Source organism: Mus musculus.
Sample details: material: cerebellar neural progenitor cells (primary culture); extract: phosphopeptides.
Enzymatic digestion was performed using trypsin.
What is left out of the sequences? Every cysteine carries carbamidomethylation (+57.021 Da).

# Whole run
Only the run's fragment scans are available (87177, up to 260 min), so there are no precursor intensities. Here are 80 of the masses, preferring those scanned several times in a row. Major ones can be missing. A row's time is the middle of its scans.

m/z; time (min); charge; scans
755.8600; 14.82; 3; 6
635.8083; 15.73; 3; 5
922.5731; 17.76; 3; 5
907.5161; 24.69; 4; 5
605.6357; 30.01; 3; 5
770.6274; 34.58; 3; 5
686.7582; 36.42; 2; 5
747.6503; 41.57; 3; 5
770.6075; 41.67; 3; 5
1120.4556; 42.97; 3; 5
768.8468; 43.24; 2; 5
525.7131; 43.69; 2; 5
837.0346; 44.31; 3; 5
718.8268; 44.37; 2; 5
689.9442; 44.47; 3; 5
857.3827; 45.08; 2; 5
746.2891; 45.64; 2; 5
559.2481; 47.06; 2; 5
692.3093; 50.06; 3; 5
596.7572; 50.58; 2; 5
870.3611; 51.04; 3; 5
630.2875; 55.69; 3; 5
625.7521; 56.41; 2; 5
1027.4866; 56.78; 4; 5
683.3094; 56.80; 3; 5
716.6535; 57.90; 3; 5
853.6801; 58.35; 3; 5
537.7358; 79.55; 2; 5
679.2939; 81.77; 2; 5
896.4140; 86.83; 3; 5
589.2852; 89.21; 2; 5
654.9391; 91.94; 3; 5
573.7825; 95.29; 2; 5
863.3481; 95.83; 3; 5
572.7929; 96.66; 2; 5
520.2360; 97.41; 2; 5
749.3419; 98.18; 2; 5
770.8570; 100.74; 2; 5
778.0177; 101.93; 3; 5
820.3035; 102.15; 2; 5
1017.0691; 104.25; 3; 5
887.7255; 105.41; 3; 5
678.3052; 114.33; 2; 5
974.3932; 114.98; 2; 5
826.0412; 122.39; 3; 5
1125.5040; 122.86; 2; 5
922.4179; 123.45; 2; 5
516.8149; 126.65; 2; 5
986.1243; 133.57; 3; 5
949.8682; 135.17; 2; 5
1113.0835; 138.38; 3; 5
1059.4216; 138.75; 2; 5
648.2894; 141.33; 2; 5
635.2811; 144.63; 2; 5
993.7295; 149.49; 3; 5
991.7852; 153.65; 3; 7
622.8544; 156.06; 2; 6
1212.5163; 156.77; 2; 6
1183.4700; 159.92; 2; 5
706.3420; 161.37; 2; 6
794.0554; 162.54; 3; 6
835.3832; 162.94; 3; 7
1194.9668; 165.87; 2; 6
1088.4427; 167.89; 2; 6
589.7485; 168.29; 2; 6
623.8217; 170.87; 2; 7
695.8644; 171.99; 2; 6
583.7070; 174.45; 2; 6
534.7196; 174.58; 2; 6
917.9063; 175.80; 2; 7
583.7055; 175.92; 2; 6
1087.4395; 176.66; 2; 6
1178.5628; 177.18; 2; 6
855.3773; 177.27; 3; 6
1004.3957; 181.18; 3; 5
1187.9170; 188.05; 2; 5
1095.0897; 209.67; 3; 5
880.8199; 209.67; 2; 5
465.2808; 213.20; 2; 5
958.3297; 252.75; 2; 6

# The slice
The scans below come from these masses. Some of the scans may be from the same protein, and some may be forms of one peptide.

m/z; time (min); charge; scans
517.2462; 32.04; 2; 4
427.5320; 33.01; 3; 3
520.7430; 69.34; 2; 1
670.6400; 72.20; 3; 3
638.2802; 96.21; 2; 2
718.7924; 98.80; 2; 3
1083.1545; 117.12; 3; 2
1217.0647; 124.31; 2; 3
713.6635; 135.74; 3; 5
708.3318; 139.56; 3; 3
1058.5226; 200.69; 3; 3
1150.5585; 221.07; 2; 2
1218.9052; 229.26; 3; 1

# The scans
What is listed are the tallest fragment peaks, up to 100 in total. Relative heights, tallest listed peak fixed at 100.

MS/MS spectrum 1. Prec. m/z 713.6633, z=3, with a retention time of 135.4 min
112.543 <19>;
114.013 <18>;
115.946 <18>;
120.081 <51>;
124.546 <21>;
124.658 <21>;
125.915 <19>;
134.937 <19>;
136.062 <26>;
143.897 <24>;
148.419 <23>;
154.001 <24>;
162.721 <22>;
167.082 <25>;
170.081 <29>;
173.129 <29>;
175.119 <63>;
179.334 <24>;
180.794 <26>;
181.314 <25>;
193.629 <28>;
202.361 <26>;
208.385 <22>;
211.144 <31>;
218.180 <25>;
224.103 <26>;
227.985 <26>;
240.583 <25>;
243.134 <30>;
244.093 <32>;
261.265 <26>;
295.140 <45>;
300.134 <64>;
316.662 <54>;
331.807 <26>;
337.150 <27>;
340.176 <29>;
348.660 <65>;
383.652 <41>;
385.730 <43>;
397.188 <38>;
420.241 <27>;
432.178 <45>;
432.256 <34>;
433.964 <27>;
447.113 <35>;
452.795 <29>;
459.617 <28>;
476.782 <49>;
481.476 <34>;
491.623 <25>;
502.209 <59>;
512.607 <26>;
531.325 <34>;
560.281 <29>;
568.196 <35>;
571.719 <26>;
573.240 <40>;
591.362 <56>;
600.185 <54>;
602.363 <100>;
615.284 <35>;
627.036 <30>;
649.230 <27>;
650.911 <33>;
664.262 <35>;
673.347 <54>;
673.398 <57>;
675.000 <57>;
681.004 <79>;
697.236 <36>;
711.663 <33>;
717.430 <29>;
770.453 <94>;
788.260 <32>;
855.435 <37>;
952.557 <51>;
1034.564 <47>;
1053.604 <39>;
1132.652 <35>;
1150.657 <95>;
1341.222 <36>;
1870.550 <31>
Fragment ions: 175.119 = y1, 432.256 = y4, 531.325 = y5, 602.363 = y6, 673.398 = y7, 770.453 = y8, 385.730 = y8(2+), 673.347 = y13(2+), 600.185 = b4, 697.236 = b5, 420.241 = y9-98(2+), 952.557 = y10-98, 476.782 = y10-98(2+), 1053.604 = y11-98, 1150.657 = y12-98, 502.209 = b4-98, 300.134 = b5-98(2+), 348.660 = b6-98(2+), 397.188 = b7-98(2+), 681.004 = precursor-98(3+)
Top hit: M(+15.99)DRT(+79.97)PPPPTLS(+79.97)PAAVTVGR (99%)

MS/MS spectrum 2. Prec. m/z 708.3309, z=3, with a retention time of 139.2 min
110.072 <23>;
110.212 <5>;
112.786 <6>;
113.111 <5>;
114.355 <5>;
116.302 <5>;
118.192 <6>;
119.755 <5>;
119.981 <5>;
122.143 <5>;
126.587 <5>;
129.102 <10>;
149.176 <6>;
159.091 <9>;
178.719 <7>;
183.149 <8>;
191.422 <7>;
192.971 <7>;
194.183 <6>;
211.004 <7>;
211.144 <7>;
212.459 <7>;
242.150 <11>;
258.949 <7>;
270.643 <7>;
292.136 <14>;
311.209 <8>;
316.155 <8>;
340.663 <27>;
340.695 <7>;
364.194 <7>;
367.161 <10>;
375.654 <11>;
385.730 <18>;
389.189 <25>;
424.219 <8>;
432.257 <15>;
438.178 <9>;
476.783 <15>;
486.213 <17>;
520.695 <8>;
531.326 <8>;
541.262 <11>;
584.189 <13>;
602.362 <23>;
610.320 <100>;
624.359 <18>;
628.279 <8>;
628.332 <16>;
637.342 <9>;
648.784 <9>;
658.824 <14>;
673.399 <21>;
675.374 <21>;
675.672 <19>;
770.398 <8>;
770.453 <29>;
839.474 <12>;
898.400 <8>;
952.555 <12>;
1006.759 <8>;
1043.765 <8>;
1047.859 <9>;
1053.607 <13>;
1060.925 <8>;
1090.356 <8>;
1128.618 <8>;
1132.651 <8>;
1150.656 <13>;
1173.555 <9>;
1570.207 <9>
Compared with scan 1, this peptide measures about 16.00 Da lighter. The peaks in common include scan 1's y4, y5, y6, y7, y8 and y8(2+). Moved by the same mass: scan 1's b4 to 584.189.
Fragment ions: 432.257 = y4, 531.326 = y5, 602.362 = y6, 673.399 = y7, 770.453 = y8, 385.730 = y8(2+), 770.398 = y15(2+), 584.189 = b4, 438.178 = b7(2+), 839.474 = y9-98, 952.555 = y10-98, 476.783 = y10-98(2+), 1053.607 = y11-98, 1150.656 = y12-98, 624.359 = y13-98(2+), 486.213 = b4-98, 292.136 = b5-98(2+), 340.663 = b6-98(2+), 389.189 = b7-98(2+), 628.279 = b11-98(2+), 675.672 = precursor-98(3+), 242.150 = AAV internal
Top hit: MDRT(+79.97)PPPPTLS(+79.97)PAAVTVGR (99%)

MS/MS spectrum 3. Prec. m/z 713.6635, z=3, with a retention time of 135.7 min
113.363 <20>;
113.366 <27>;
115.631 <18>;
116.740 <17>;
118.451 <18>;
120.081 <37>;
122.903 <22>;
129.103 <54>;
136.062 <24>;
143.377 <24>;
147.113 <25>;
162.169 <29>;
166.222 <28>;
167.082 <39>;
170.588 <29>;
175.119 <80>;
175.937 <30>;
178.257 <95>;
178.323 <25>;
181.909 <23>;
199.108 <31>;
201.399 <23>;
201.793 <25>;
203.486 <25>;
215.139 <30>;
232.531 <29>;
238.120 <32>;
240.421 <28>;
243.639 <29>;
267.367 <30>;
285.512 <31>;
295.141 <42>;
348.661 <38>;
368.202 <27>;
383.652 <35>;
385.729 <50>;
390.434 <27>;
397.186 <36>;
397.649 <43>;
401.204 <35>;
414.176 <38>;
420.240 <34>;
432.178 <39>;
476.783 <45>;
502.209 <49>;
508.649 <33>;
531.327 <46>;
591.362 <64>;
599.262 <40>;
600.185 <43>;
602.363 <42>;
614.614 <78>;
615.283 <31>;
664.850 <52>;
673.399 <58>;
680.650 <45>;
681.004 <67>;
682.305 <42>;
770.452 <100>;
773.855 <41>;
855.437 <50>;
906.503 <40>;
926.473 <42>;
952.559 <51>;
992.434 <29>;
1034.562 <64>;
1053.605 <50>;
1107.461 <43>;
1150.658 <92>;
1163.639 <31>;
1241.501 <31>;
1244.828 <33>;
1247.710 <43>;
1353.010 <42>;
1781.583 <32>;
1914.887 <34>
Same precursor as scan 1 and at about the same time. The peaks in common include scan 1's b4, y1, y5, y6, y7, y8 and y8(2+).
Fragment ions: 175.119 = y1, 531.327 = y5, 602.363 = y6, 673.399 = y7, 770.452 = y8, 385.729 = y8(2+), 600.185 = b4, 397.649 = b6(2+), 420.240 = y9-98(2+), 952.559 = y10-98, 476.783 = y10-98(2+), 1053.605 = y11-98, 1150.658 = y12-98, 1247.710 = y13-98, 502.209 = b4-98, 599.262 = b5-98, 348.661 = b6-98(2+), 397.186 = b7-98(2+), 681.004 = precursor-98(3+)
Top hit: M(+15.99)DRT(+79.97)PPPPTLS(+79.97)PAAVTVGR (99%)

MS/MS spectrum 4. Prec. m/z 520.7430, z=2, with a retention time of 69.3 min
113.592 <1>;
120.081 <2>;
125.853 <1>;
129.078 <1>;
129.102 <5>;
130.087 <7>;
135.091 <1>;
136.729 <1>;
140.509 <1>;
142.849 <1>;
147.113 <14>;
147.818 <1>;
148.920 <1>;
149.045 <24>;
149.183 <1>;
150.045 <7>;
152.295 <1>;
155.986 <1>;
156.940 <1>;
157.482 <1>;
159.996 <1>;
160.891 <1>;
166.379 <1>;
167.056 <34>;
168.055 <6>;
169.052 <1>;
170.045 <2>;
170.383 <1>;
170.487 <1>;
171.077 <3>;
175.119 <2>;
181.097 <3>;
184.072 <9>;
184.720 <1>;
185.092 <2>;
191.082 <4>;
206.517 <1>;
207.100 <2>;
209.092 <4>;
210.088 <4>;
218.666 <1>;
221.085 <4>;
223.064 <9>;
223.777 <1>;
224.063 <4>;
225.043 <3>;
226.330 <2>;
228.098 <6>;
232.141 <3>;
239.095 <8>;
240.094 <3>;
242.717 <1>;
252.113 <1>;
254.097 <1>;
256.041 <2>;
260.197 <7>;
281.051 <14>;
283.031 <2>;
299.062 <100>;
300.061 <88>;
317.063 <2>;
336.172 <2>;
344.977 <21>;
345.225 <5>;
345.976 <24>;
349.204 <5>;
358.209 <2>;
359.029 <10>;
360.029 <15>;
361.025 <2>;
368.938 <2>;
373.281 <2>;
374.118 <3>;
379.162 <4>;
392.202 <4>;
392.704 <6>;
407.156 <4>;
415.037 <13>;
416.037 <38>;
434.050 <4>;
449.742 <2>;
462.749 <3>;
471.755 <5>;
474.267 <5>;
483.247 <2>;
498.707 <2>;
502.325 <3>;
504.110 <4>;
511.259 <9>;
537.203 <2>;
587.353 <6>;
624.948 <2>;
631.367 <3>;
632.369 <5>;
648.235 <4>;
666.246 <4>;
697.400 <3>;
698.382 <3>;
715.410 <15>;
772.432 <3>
Fragment ions: 175.119 = y1, 232.141 = y2, 345.225 = y3, 474.267 = y4, 587.353 = y5, 715.410 = y6, 358.209 = y6(2+), 772.432 = y7, 697.400 = y6-18, 698.382 = y6-17, 349.204 = y6-18(2+), 171.077 = b2-98, 228.098 = b3-98, 471.755 = precursor-98(2+)
Top hit: S(+79.97)TGQLELGR (65%); alternatively ST(+79.97)GQLELGR (25%)

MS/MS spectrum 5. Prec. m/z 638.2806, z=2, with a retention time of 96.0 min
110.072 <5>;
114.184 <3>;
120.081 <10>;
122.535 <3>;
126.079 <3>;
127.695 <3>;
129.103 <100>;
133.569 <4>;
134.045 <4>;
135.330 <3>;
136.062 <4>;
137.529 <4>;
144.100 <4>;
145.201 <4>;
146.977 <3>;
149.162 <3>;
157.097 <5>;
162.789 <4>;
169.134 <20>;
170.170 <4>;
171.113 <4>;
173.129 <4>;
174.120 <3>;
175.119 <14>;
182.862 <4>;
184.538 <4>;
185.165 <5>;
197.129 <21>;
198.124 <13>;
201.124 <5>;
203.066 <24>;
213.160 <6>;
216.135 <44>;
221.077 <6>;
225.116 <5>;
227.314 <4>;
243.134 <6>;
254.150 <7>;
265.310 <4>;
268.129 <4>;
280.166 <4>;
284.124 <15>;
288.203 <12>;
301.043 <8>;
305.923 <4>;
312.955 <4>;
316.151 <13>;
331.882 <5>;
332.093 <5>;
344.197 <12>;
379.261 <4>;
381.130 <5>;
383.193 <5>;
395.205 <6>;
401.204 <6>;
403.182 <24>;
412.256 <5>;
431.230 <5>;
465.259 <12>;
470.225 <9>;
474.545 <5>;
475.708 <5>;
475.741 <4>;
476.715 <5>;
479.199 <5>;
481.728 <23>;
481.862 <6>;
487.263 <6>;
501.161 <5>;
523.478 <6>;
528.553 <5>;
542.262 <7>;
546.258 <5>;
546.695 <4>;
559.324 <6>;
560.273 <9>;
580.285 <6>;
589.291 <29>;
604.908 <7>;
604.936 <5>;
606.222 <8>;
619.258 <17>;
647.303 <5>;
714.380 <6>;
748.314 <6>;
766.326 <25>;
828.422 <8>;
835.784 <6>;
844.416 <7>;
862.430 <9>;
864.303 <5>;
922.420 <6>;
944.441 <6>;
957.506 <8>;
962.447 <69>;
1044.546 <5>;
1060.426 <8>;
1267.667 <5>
Fragment ions: 134.045 = y1, 301.043 = y2, 501.161 = y4, 864.303 = y7, 1060.426 = y9, 216.135 = b2, 412.256 = b4, 559.324 = b5, 280.166 = b5(2+), 862.430 = b8, 203.066 = y2-98, 316.151 = y3-98, 403.182 = y4-98, 619.258 = y6-98, 766.326 = y7-98, 962.447 = y9-98, 198.124 = b2-18, 844.416 = b8-18, 957.506 = b9-18, 1044.546 = b10-98, 589.291 = precursor-98(2+), 344.197 = PVF internal, 431.230 = PVFS internal, 560.273 = PVFSE internal, 647.303 = PVFSES internal, 120.081 = imm F
Top hit: SKPVFSESLS(+79.97)D (98%)

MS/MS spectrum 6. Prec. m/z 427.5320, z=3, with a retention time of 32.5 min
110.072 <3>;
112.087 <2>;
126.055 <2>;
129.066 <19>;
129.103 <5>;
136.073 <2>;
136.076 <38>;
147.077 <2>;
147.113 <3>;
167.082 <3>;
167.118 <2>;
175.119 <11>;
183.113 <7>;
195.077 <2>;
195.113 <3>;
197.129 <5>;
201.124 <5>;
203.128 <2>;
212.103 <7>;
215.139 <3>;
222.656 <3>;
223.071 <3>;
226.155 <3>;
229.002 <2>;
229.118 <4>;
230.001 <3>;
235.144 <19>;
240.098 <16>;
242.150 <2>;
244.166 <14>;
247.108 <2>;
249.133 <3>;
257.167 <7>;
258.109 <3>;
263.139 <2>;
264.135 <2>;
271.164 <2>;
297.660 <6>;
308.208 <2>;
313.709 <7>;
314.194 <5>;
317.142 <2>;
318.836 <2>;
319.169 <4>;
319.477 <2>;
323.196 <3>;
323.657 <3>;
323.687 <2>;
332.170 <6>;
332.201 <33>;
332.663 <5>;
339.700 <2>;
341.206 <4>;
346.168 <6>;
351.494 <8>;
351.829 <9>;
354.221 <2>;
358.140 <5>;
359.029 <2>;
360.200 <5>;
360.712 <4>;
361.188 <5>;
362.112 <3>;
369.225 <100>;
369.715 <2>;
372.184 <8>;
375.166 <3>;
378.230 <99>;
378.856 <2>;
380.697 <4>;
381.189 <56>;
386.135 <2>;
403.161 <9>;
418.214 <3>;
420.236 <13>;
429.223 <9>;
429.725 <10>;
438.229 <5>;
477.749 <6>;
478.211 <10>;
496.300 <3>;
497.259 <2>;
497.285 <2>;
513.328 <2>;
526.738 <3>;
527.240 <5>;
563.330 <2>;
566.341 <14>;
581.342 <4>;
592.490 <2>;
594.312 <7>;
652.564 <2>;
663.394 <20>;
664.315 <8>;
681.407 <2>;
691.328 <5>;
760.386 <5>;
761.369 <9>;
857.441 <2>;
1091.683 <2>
Fragment ions: 175.119 = y1, 360.200 = y3, 497.259 = y4, 249.133 = y4(2+), 594.312 = y5, 297.660 = y5(2+), 478.211 = y8(2+), 526.738 = y9(2+), 351.494 = y9(3+), 229.118 = b2, 332.170 = y6-98(2+), 760.386 = y7-98, 380.697 = y7-98(2+), 857.441 = y8-98, 429.223 = y8-98(2+), 477.749 = y9-98(2+), 201.124 = a2, 110.072 = imm H, 112.087 = imm R-17, 351.829 = y9(3+)+i, 429.725 = y8-98(2+)+i, 527.240 = y9(2+)+i
Top hit: LDPPPS(+79.97)PHANR (90%)

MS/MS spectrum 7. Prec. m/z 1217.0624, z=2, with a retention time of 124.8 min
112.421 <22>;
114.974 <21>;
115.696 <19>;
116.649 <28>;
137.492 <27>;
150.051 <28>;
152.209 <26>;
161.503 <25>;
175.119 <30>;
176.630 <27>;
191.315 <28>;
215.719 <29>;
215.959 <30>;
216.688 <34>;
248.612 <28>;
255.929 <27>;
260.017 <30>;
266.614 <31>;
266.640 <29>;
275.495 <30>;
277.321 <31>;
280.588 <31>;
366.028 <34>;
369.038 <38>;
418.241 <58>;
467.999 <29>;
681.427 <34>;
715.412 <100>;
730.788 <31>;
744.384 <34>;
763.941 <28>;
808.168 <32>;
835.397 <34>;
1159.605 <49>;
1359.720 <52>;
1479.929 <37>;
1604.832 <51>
Fragment ions: 175.119 = y1, 418.241 = y4, 715.412 = y7, 1159.605 = y12, 1359.720 = y14, 1604.832 = y17
Top hit: AESSSS(+79.97)ISSSASLSAANTPTVGVSR (25%); alternatively AESSSSIS(+79.97)SSASLSAANTPTVGVSR (15%); alternatively AESSS(+79.97)SISSSASLSAANTPTVGVSR (15%); alternatively AESS(+79.97)SSISSSASLSAANTPTVGVSR (15%); alternatively something else (30%)

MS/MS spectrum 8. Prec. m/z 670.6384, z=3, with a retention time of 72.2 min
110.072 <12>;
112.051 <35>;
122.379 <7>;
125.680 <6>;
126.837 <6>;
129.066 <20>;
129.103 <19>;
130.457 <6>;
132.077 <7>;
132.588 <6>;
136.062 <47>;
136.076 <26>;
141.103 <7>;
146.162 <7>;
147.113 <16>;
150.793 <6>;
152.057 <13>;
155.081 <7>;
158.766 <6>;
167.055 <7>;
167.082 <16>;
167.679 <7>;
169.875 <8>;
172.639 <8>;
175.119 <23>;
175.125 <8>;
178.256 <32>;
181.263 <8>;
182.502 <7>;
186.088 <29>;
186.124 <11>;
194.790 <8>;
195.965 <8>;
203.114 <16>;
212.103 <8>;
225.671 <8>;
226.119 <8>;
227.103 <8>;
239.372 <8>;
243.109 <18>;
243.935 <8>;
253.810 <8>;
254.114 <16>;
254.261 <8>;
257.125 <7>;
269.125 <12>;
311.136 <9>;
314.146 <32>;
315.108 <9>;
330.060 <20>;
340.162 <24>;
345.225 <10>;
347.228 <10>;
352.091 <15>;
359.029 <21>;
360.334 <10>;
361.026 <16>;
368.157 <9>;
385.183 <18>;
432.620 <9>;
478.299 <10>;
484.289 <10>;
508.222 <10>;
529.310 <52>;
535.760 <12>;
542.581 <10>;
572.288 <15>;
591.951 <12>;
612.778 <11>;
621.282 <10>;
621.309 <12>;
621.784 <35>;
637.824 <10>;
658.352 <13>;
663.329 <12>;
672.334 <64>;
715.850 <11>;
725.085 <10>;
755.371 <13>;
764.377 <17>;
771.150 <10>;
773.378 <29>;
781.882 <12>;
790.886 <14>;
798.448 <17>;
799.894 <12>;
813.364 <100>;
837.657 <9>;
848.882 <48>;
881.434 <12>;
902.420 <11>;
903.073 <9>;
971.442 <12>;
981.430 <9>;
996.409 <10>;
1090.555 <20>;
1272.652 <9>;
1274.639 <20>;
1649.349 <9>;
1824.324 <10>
Fragment ions: 147.113 = y1, 347.228 = y3, 484.289 = y4, 798.448 = y7, 1090.555 = y9, 1274.639 = y11, 637.824 = y11(2+), 813.364 = y14(2+), 848.882 = y15(2+), 129.066 = b2, 186.088 = b3, 314.146 = b4, 385.183 = b5, 129.103 = y1-18, 672.334 = y12-98(2+), 715.850 = y13-98(2+), 764.377 = y14-98(2+), 799.894 = y15-98(2+), 368.157 = b5-17, 243.109 = GGQ internal, 257.125 = GQA internal, 352.091 = PSS(+79.97) internal, 110.072 = imm H, 136.076 = imm Y
Top hit: AGGQAPSS(+79.97)PSYENSLHSLK (98%)

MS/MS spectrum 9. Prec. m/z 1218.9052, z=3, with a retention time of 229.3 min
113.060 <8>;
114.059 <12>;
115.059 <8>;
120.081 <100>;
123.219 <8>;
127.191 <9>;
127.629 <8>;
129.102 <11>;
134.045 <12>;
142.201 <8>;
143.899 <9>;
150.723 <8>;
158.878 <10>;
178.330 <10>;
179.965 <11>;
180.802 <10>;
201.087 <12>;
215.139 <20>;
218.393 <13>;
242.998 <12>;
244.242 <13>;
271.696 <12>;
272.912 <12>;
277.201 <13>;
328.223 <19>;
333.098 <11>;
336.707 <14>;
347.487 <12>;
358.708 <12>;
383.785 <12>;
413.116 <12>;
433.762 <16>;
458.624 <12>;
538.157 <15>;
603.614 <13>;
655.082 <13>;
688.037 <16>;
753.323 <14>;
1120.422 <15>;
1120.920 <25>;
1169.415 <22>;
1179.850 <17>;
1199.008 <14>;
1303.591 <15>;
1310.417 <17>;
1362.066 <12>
Fragment ions: none made
Top hit: no confident match

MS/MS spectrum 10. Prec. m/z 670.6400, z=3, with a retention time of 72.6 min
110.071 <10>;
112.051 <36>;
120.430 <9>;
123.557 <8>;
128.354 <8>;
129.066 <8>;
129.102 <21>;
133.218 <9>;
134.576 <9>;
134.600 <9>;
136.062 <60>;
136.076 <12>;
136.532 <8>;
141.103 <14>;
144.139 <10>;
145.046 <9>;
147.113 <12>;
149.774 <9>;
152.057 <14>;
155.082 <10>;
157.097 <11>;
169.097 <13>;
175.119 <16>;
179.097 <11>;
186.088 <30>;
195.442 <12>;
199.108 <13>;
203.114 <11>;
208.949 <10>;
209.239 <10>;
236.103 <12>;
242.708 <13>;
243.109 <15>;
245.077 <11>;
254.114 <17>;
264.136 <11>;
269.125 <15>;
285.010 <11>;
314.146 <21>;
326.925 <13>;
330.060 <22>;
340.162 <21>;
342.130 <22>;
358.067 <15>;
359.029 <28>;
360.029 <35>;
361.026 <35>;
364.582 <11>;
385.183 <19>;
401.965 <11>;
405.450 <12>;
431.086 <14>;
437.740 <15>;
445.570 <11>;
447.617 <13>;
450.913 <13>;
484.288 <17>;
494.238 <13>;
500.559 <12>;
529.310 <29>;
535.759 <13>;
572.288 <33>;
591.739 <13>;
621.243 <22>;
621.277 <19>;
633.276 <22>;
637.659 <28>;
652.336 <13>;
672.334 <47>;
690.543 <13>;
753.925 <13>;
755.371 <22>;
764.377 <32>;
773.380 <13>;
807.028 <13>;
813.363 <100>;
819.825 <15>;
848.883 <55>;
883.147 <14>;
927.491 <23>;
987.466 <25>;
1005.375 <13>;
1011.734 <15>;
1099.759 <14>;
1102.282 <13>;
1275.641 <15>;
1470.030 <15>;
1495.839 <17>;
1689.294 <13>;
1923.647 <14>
Same precursor as scan 8 and at about the same time. Recurring here: scan 8's b2, b3, b4, b5, y1, y4, y14(2+) and y15(2+).
Fragment ions: 147.113 = y1, 484.288 = y4, 927.491 = y8, 813.363 = y14(2+), 848.883 = y15(2+), 129.066 = b2, 186.088 = b3, 314.146 = b4, 385.183 = b5, 129.102 = y1-18, 672.334 = y12-98(2+), 764.377 = y14-98(2+), 243.109 = GGQ internal, 110.071 = imm H, 136.076 = imm Y
Top hit: AGGQAPSS(+79.97)PSYENSLHSLK (75%); alternatively AGGQAPSSPS(+79.97)YENSLHSLK (10%); alternatively something else (15%)

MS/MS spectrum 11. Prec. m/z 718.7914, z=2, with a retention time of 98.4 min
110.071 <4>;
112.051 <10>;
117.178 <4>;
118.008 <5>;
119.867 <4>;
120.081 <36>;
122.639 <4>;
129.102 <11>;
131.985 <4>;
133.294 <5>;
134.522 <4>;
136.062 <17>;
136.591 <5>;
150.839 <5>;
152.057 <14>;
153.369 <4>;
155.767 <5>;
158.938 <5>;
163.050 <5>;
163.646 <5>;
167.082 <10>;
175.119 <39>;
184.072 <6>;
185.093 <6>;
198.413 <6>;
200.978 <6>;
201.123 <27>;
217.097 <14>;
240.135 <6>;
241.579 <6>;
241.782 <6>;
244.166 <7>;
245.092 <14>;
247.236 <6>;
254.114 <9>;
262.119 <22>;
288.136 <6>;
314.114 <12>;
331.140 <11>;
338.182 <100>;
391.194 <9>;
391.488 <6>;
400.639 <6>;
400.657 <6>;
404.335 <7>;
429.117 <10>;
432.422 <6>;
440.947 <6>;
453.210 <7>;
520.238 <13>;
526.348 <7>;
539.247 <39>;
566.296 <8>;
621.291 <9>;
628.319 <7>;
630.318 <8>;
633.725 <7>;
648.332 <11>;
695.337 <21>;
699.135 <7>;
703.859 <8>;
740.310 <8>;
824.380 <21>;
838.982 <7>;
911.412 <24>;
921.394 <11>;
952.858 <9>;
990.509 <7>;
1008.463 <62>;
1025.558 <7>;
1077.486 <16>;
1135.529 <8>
Fragment ions: 175.119 = y1, 338.182 = y2, 453.210 = y3, 566.296 = y4, 695.337 = y5, 824.380 = y6, 911.412 = y7, 1008.463 = y8, 262.119 = b2, 429.117 = b3, 1077.486 = y9-98, 539.247 = y9-98(2+), 245.092 = b2-17, 331.140 = b3-98, 167.082 = PS-18 internal, 185.093 = PS internal, 120.081 = imm F
Top hit: FNS(+79.97)PSEELDYR (99%)

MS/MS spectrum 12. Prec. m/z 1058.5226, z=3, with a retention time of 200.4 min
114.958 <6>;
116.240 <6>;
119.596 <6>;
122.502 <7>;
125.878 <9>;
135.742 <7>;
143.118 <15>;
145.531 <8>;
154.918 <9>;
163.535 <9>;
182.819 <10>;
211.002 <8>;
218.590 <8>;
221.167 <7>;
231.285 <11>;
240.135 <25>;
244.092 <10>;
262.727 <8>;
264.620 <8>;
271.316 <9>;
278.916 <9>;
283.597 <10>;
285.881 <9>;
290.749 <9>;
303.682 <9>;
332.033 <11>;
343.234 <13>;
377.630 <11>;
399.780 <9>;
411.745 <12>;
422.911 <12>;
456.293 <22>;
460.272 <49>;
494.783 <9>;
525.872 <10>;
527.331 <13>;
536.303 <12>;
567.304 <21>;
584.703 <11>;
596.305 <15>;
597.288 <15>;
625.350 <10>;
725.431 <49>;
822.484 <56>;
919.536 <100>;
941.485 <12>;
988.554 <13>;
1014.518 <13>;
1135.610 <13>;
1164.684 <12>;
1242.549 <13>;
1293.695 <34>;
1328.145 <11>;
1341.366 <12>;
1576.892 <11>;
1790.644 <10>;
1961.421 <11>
Fragment ions: 456.293 = y4, 527.331 = y5, 725.431 = y7, 822.484 = y8, 411.745 = y8(2+), 919.536 = y9, 460.272 = y9(2+), 988.554 = y10-98, 494.783 = y10-98(2+), 240.135 = b3-18, 596.305 = b6-18, 597.288 = b6-17, 1293.695 = b12-98, 244.092 = NE internal
Top hit: LSGINEIPRPFS(+79.97)PPVTSNTS(+79.97)PPPTAPLAR (60%); alternatively LSGINEIPRPFSPPVTS(+79.97)NTS(+79.97)PPPTAPLAR (10%); alternatively LS(+79.97)GINEIPRPFSPPVTSNTS(+79.97)PPPTAPLAR (10%); alternatively LSGINEIPRPFSPPVT(+79.97)SNTS(+79.97)PPPTAPLAR (5%); alternatively something else (15%)

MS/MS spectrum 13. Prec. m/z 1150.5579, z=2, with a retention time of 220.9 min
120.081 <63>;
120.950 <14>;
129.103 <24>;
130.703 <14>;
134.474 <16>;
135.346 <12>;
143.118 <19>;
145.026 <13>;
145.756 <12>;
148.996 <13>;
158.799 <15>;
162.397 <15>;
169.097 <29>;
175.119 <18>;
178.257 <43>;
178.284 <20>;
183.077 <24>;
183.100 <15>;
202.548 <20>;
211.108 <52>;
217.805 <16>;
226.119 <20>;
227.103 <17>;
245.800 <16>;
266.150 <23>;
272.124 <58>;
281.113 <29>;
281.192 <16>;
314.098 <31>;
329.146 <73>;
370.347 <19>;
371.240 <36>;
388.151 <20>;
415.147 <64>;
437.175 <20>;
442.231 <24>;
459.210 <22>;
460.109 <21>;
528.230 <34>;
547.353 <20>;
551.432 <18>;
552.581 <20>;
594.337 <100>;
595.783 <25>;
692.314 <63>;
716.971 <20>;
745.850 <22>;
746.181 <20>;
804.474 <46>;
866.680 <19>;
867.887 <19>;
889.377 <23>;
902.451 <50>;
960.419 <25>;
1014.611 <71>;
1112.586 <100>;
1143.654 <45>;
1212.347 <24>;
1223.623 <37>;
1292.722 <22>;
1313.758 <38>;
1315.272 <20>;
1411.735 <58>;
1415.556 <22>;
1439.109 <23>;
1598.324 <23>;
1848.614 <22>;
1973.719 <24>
Fragment ions: 175.119 = y1, 371.240 = y3, 692.314 = y6, 902.451 = y8, 1112.586 = y10, 1411.735 = y13, 889.377 = b8, 960.419 = b9, 594.337 = y6-98, 804.474 = y8-98, 1014.611 = y10-98, 1143.654 = y11-98, 1223.623 = y11-18, 1313.758 = y13-98, 314.098 = b3-18, 415.147 = b4-18, 528.230 = b5-18, 227.103 = EP internal, 459.210 = TIED internal
Top hit: DSETIEDVAVEPLPLPGS(+79.97)PVR (90%)

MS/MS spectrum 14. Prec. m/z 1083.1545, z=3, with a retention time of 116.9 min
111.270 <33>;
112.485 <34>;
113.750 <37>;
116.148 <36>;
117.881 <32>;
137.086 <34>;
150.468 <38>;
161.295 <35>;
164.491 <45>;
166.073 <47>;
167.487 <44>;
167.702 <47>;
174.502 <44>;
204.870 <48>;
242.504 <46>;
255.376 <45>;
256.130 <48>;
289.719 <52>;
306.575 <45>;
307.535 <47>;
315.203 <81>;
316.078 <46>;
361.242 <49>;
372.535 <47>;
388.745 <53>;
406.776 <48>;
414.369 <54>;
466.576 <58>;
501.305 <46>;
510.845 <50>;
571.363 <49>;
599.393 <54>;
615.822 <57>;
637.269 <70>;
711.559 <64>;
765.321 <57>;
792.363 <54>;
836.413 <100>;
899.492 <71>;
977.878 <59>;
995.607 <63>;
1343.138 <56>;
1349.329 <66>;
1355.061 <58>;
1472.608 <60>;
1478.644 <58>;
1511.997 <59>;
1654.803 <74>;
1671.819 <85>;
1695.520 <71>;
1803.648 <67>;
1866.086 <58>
Fragment ions: 315.203 = y3, 899.492 = y9, 1671.819 = y17, 836.413 = y17(2+), 1654.803 = y17-17, 1478.644 = b14-98
Top hit: T(+79.97)PSS(+79.97)PSKSPASFEIPASTTEADGDGLNKPAK (15%); alternatively T(+79.97)PSSPSKS(+79.97)PASFEIPASTTEADGDGLNKPAK (15%); alternatively TPSS(+79.97)PSKS(+79.97)PASFEIPASTTEADGDGLNKPAK (5%); alternatively something else (65%)

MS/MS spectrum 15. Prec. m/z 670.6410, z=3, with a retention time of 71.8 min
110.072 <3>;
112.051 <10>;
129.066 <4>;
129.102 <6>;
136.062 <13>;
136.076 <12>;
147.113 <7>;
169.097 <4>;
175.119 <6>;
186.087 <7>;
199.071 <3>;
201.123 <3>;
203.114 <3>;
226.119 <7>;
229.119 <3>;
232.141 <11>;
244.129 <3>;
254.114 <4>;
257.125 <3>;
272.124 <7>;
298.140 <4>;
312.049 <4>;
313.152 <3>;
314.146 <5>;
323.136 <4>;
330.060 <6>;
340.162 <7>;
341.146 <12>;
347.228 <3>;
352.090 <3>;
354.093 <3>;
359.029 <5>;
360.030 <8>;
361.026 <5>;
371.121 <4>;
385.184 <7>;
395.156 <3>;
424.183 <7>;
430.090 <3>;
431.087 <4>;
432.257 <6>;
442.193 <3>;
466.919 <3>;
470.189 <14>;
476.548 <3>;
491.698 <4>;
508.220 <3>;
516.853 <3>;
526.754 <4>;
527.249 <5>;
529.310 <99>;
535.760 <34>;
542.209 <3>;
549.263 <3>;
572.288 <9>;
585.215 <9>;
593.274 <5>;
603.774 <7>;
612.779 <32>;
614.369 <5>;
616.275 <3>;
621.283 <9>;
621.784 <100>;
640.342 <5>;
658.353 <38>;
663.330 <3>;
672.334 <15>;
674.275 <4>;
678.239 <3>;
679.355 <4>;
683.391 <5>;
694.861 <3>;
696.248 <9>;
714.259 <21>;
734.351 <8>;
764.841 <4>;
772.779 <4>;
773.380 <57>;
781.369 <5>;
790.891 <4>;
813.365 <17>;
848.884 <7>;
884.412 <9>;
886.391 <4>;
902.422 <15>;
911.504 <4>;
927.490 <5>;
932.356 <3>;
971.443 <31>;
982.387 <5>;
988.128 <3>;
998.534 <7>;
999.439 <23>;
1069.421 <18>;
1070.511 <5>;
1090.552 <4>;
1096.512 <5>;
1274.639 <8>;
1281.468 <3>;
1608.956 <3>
Same precursor as scan 8 and at about the same time. The peaks in common include that scan's b4, b5, y1, y3, y9, y11, y14(2+) and y15(2+).
Fragment ions: 147.113 = y1, 347.228 = y3, 927.490 = y8, 1090.552 = y9, 1274.639 = y11, 764.841 = y13(2+), 813.365 = y14(2+), 848.884 = y15(2+), 129.066 = b2, 186.087 = b3, 314.146 = b4, 385.184 = b5, 129.102 = y1-18, 672.334 = y12-98(2+), 110.072 = imm H, 136.076 = imm Y
Top hit: AGGQAPSS(+79.97)PSYENSLHSLK (85%); alternatively something else (15%)

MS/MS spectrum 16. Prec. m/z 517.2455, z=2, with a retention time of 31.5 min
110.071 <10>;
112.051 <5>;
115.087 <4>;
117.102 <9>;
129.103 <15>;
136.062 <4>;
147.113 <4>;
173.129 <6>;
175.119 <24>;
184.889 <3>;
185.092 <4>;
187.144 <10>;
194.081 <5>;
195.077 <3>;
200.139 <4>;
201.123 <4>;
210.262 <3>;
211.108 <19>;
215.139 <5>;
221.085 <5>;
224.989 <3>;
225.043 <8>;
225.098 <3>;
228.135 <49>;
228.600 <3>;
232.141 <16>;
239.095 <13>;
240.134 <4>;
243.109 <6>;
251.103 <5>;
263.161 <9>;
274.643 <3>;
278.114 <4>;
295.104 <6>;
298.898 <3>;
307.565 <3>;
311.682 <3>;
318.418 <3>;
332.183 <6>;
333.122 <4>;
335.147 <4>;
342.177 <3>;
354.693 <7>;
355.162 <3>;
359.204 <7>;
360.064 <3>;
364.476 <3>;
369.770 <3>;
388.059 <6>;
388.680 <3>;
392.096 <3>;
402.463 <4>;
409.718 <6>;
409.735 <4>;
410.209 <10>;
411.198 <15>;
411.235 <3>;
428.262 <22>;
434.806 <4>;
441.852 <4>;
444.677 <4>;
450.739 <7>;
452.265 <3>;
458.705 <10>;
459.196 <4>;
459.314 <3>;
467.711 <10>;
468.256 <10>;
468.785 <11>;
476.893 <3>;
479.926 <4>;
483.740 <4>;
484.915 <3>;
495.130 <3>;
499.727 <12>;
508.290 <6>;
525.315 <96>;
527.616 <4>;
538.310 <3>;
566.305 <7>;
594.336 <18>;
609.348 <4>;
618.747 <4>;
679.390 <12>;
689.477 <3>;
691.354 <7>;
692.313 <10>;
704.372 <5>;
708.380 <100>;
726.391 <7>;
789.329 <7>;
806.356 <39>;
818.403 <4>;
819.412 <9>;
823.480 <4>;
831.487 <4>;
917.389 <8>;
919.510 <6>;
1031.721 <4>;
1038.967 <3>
Fragment ions: 175.119 = y1, 232.141 = y2, 428.262 = y4, 525.315 = y5, 263.161 = y5(2+), 692.313 = y6, 806.356 = y7, 467.711 = y8(2+), 228.135 = b2, 342.177 = b3, 411.235 = y4-17, 508.290 = y5-17, 594.336 = y6-98, 708.380 = y7-98, 789.329 = y7-17, 354.693 = y7-98(2+), 917.389 = y8-17, 458.705 = y8-18(2+), 459.196 = y8-17(2+), 211.108 = b2-17, 411.198 = b4-98, 704.372 = b7-98, 200.139 = a2, 468.256 = precursor-98(2+), 243.109 = QN internal
Top hit: VQNS(+79.97)PPVGR (99%)

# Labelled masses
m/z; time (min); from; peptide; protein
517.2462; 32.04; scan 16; VQNS(+79.97)PPVGR; Tacc2
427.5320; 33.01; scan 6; LDPPPS(+79.97)PHANR; Agap1
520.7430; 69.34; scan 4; S(+79.97)TGQLELGR (site uncertain); Agap1
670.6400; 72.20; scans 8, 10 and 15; AGGQAPSS(+79.97)PSYENSLHSLK; Tcf12
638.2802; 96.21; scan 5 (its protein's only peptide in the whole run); SKPVFSESLS(+79.97)D; Timm8a1 (rests on one peptide)
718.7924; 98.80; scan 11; FNS(+79.97)PSEELDYR; Tacc2
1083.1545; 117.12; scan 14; T(+79.97)PSS(+79.97)PSKSPASFEIPASTTEADGDGLNKPAK (only a guess); Tacc2, if the peptide is right
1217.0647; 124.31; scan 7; AESSSS(+79.97)ISSSASLSAANTPTVGVSR (only a guess); Fcho2, if the peptide is right
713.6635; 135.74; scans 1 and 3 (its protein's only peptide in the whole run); M(+15.99)DRT(+79.97)PPPPTLS(+79.97)PAAVTVGR; Phc3 (rests on one peptide)
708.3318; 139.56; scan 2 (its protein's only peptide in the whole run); MDRT(+79.97)PPPPTLS(+79.97)PAAVTVGR; Phc3 (rests on one peptide)
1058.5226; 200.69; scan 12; LSGINEIPRPFS(+79.97)PPVTSNTS(+79.97)PPPTAPLAR (site uncertain); Fcho2
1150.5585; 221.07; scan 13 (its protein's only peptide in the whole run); DSETIEDVAVEPLPLPGS(+79.97)PVR; Fsaf1 (rests on one peptide)
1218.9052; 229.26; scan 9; unknown; -

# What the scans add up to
- Scans 4 and 6: 2 peptides of Arf-GAP with GTPase, ANK repeat and PH domain-containing protein 1 (Agap1, E9Q3K3). These scans cover residues 92-100 and 715-725 of its 1056 residues.
- Scans 11 and 16: 2 peptides of Transforming acidic coiled-coil-containing protein 2 (Tacc2, Q9JJG0). These scans cover residues 416-424 and 712-722 of its 1149 residues. Scan 14 may belong here too.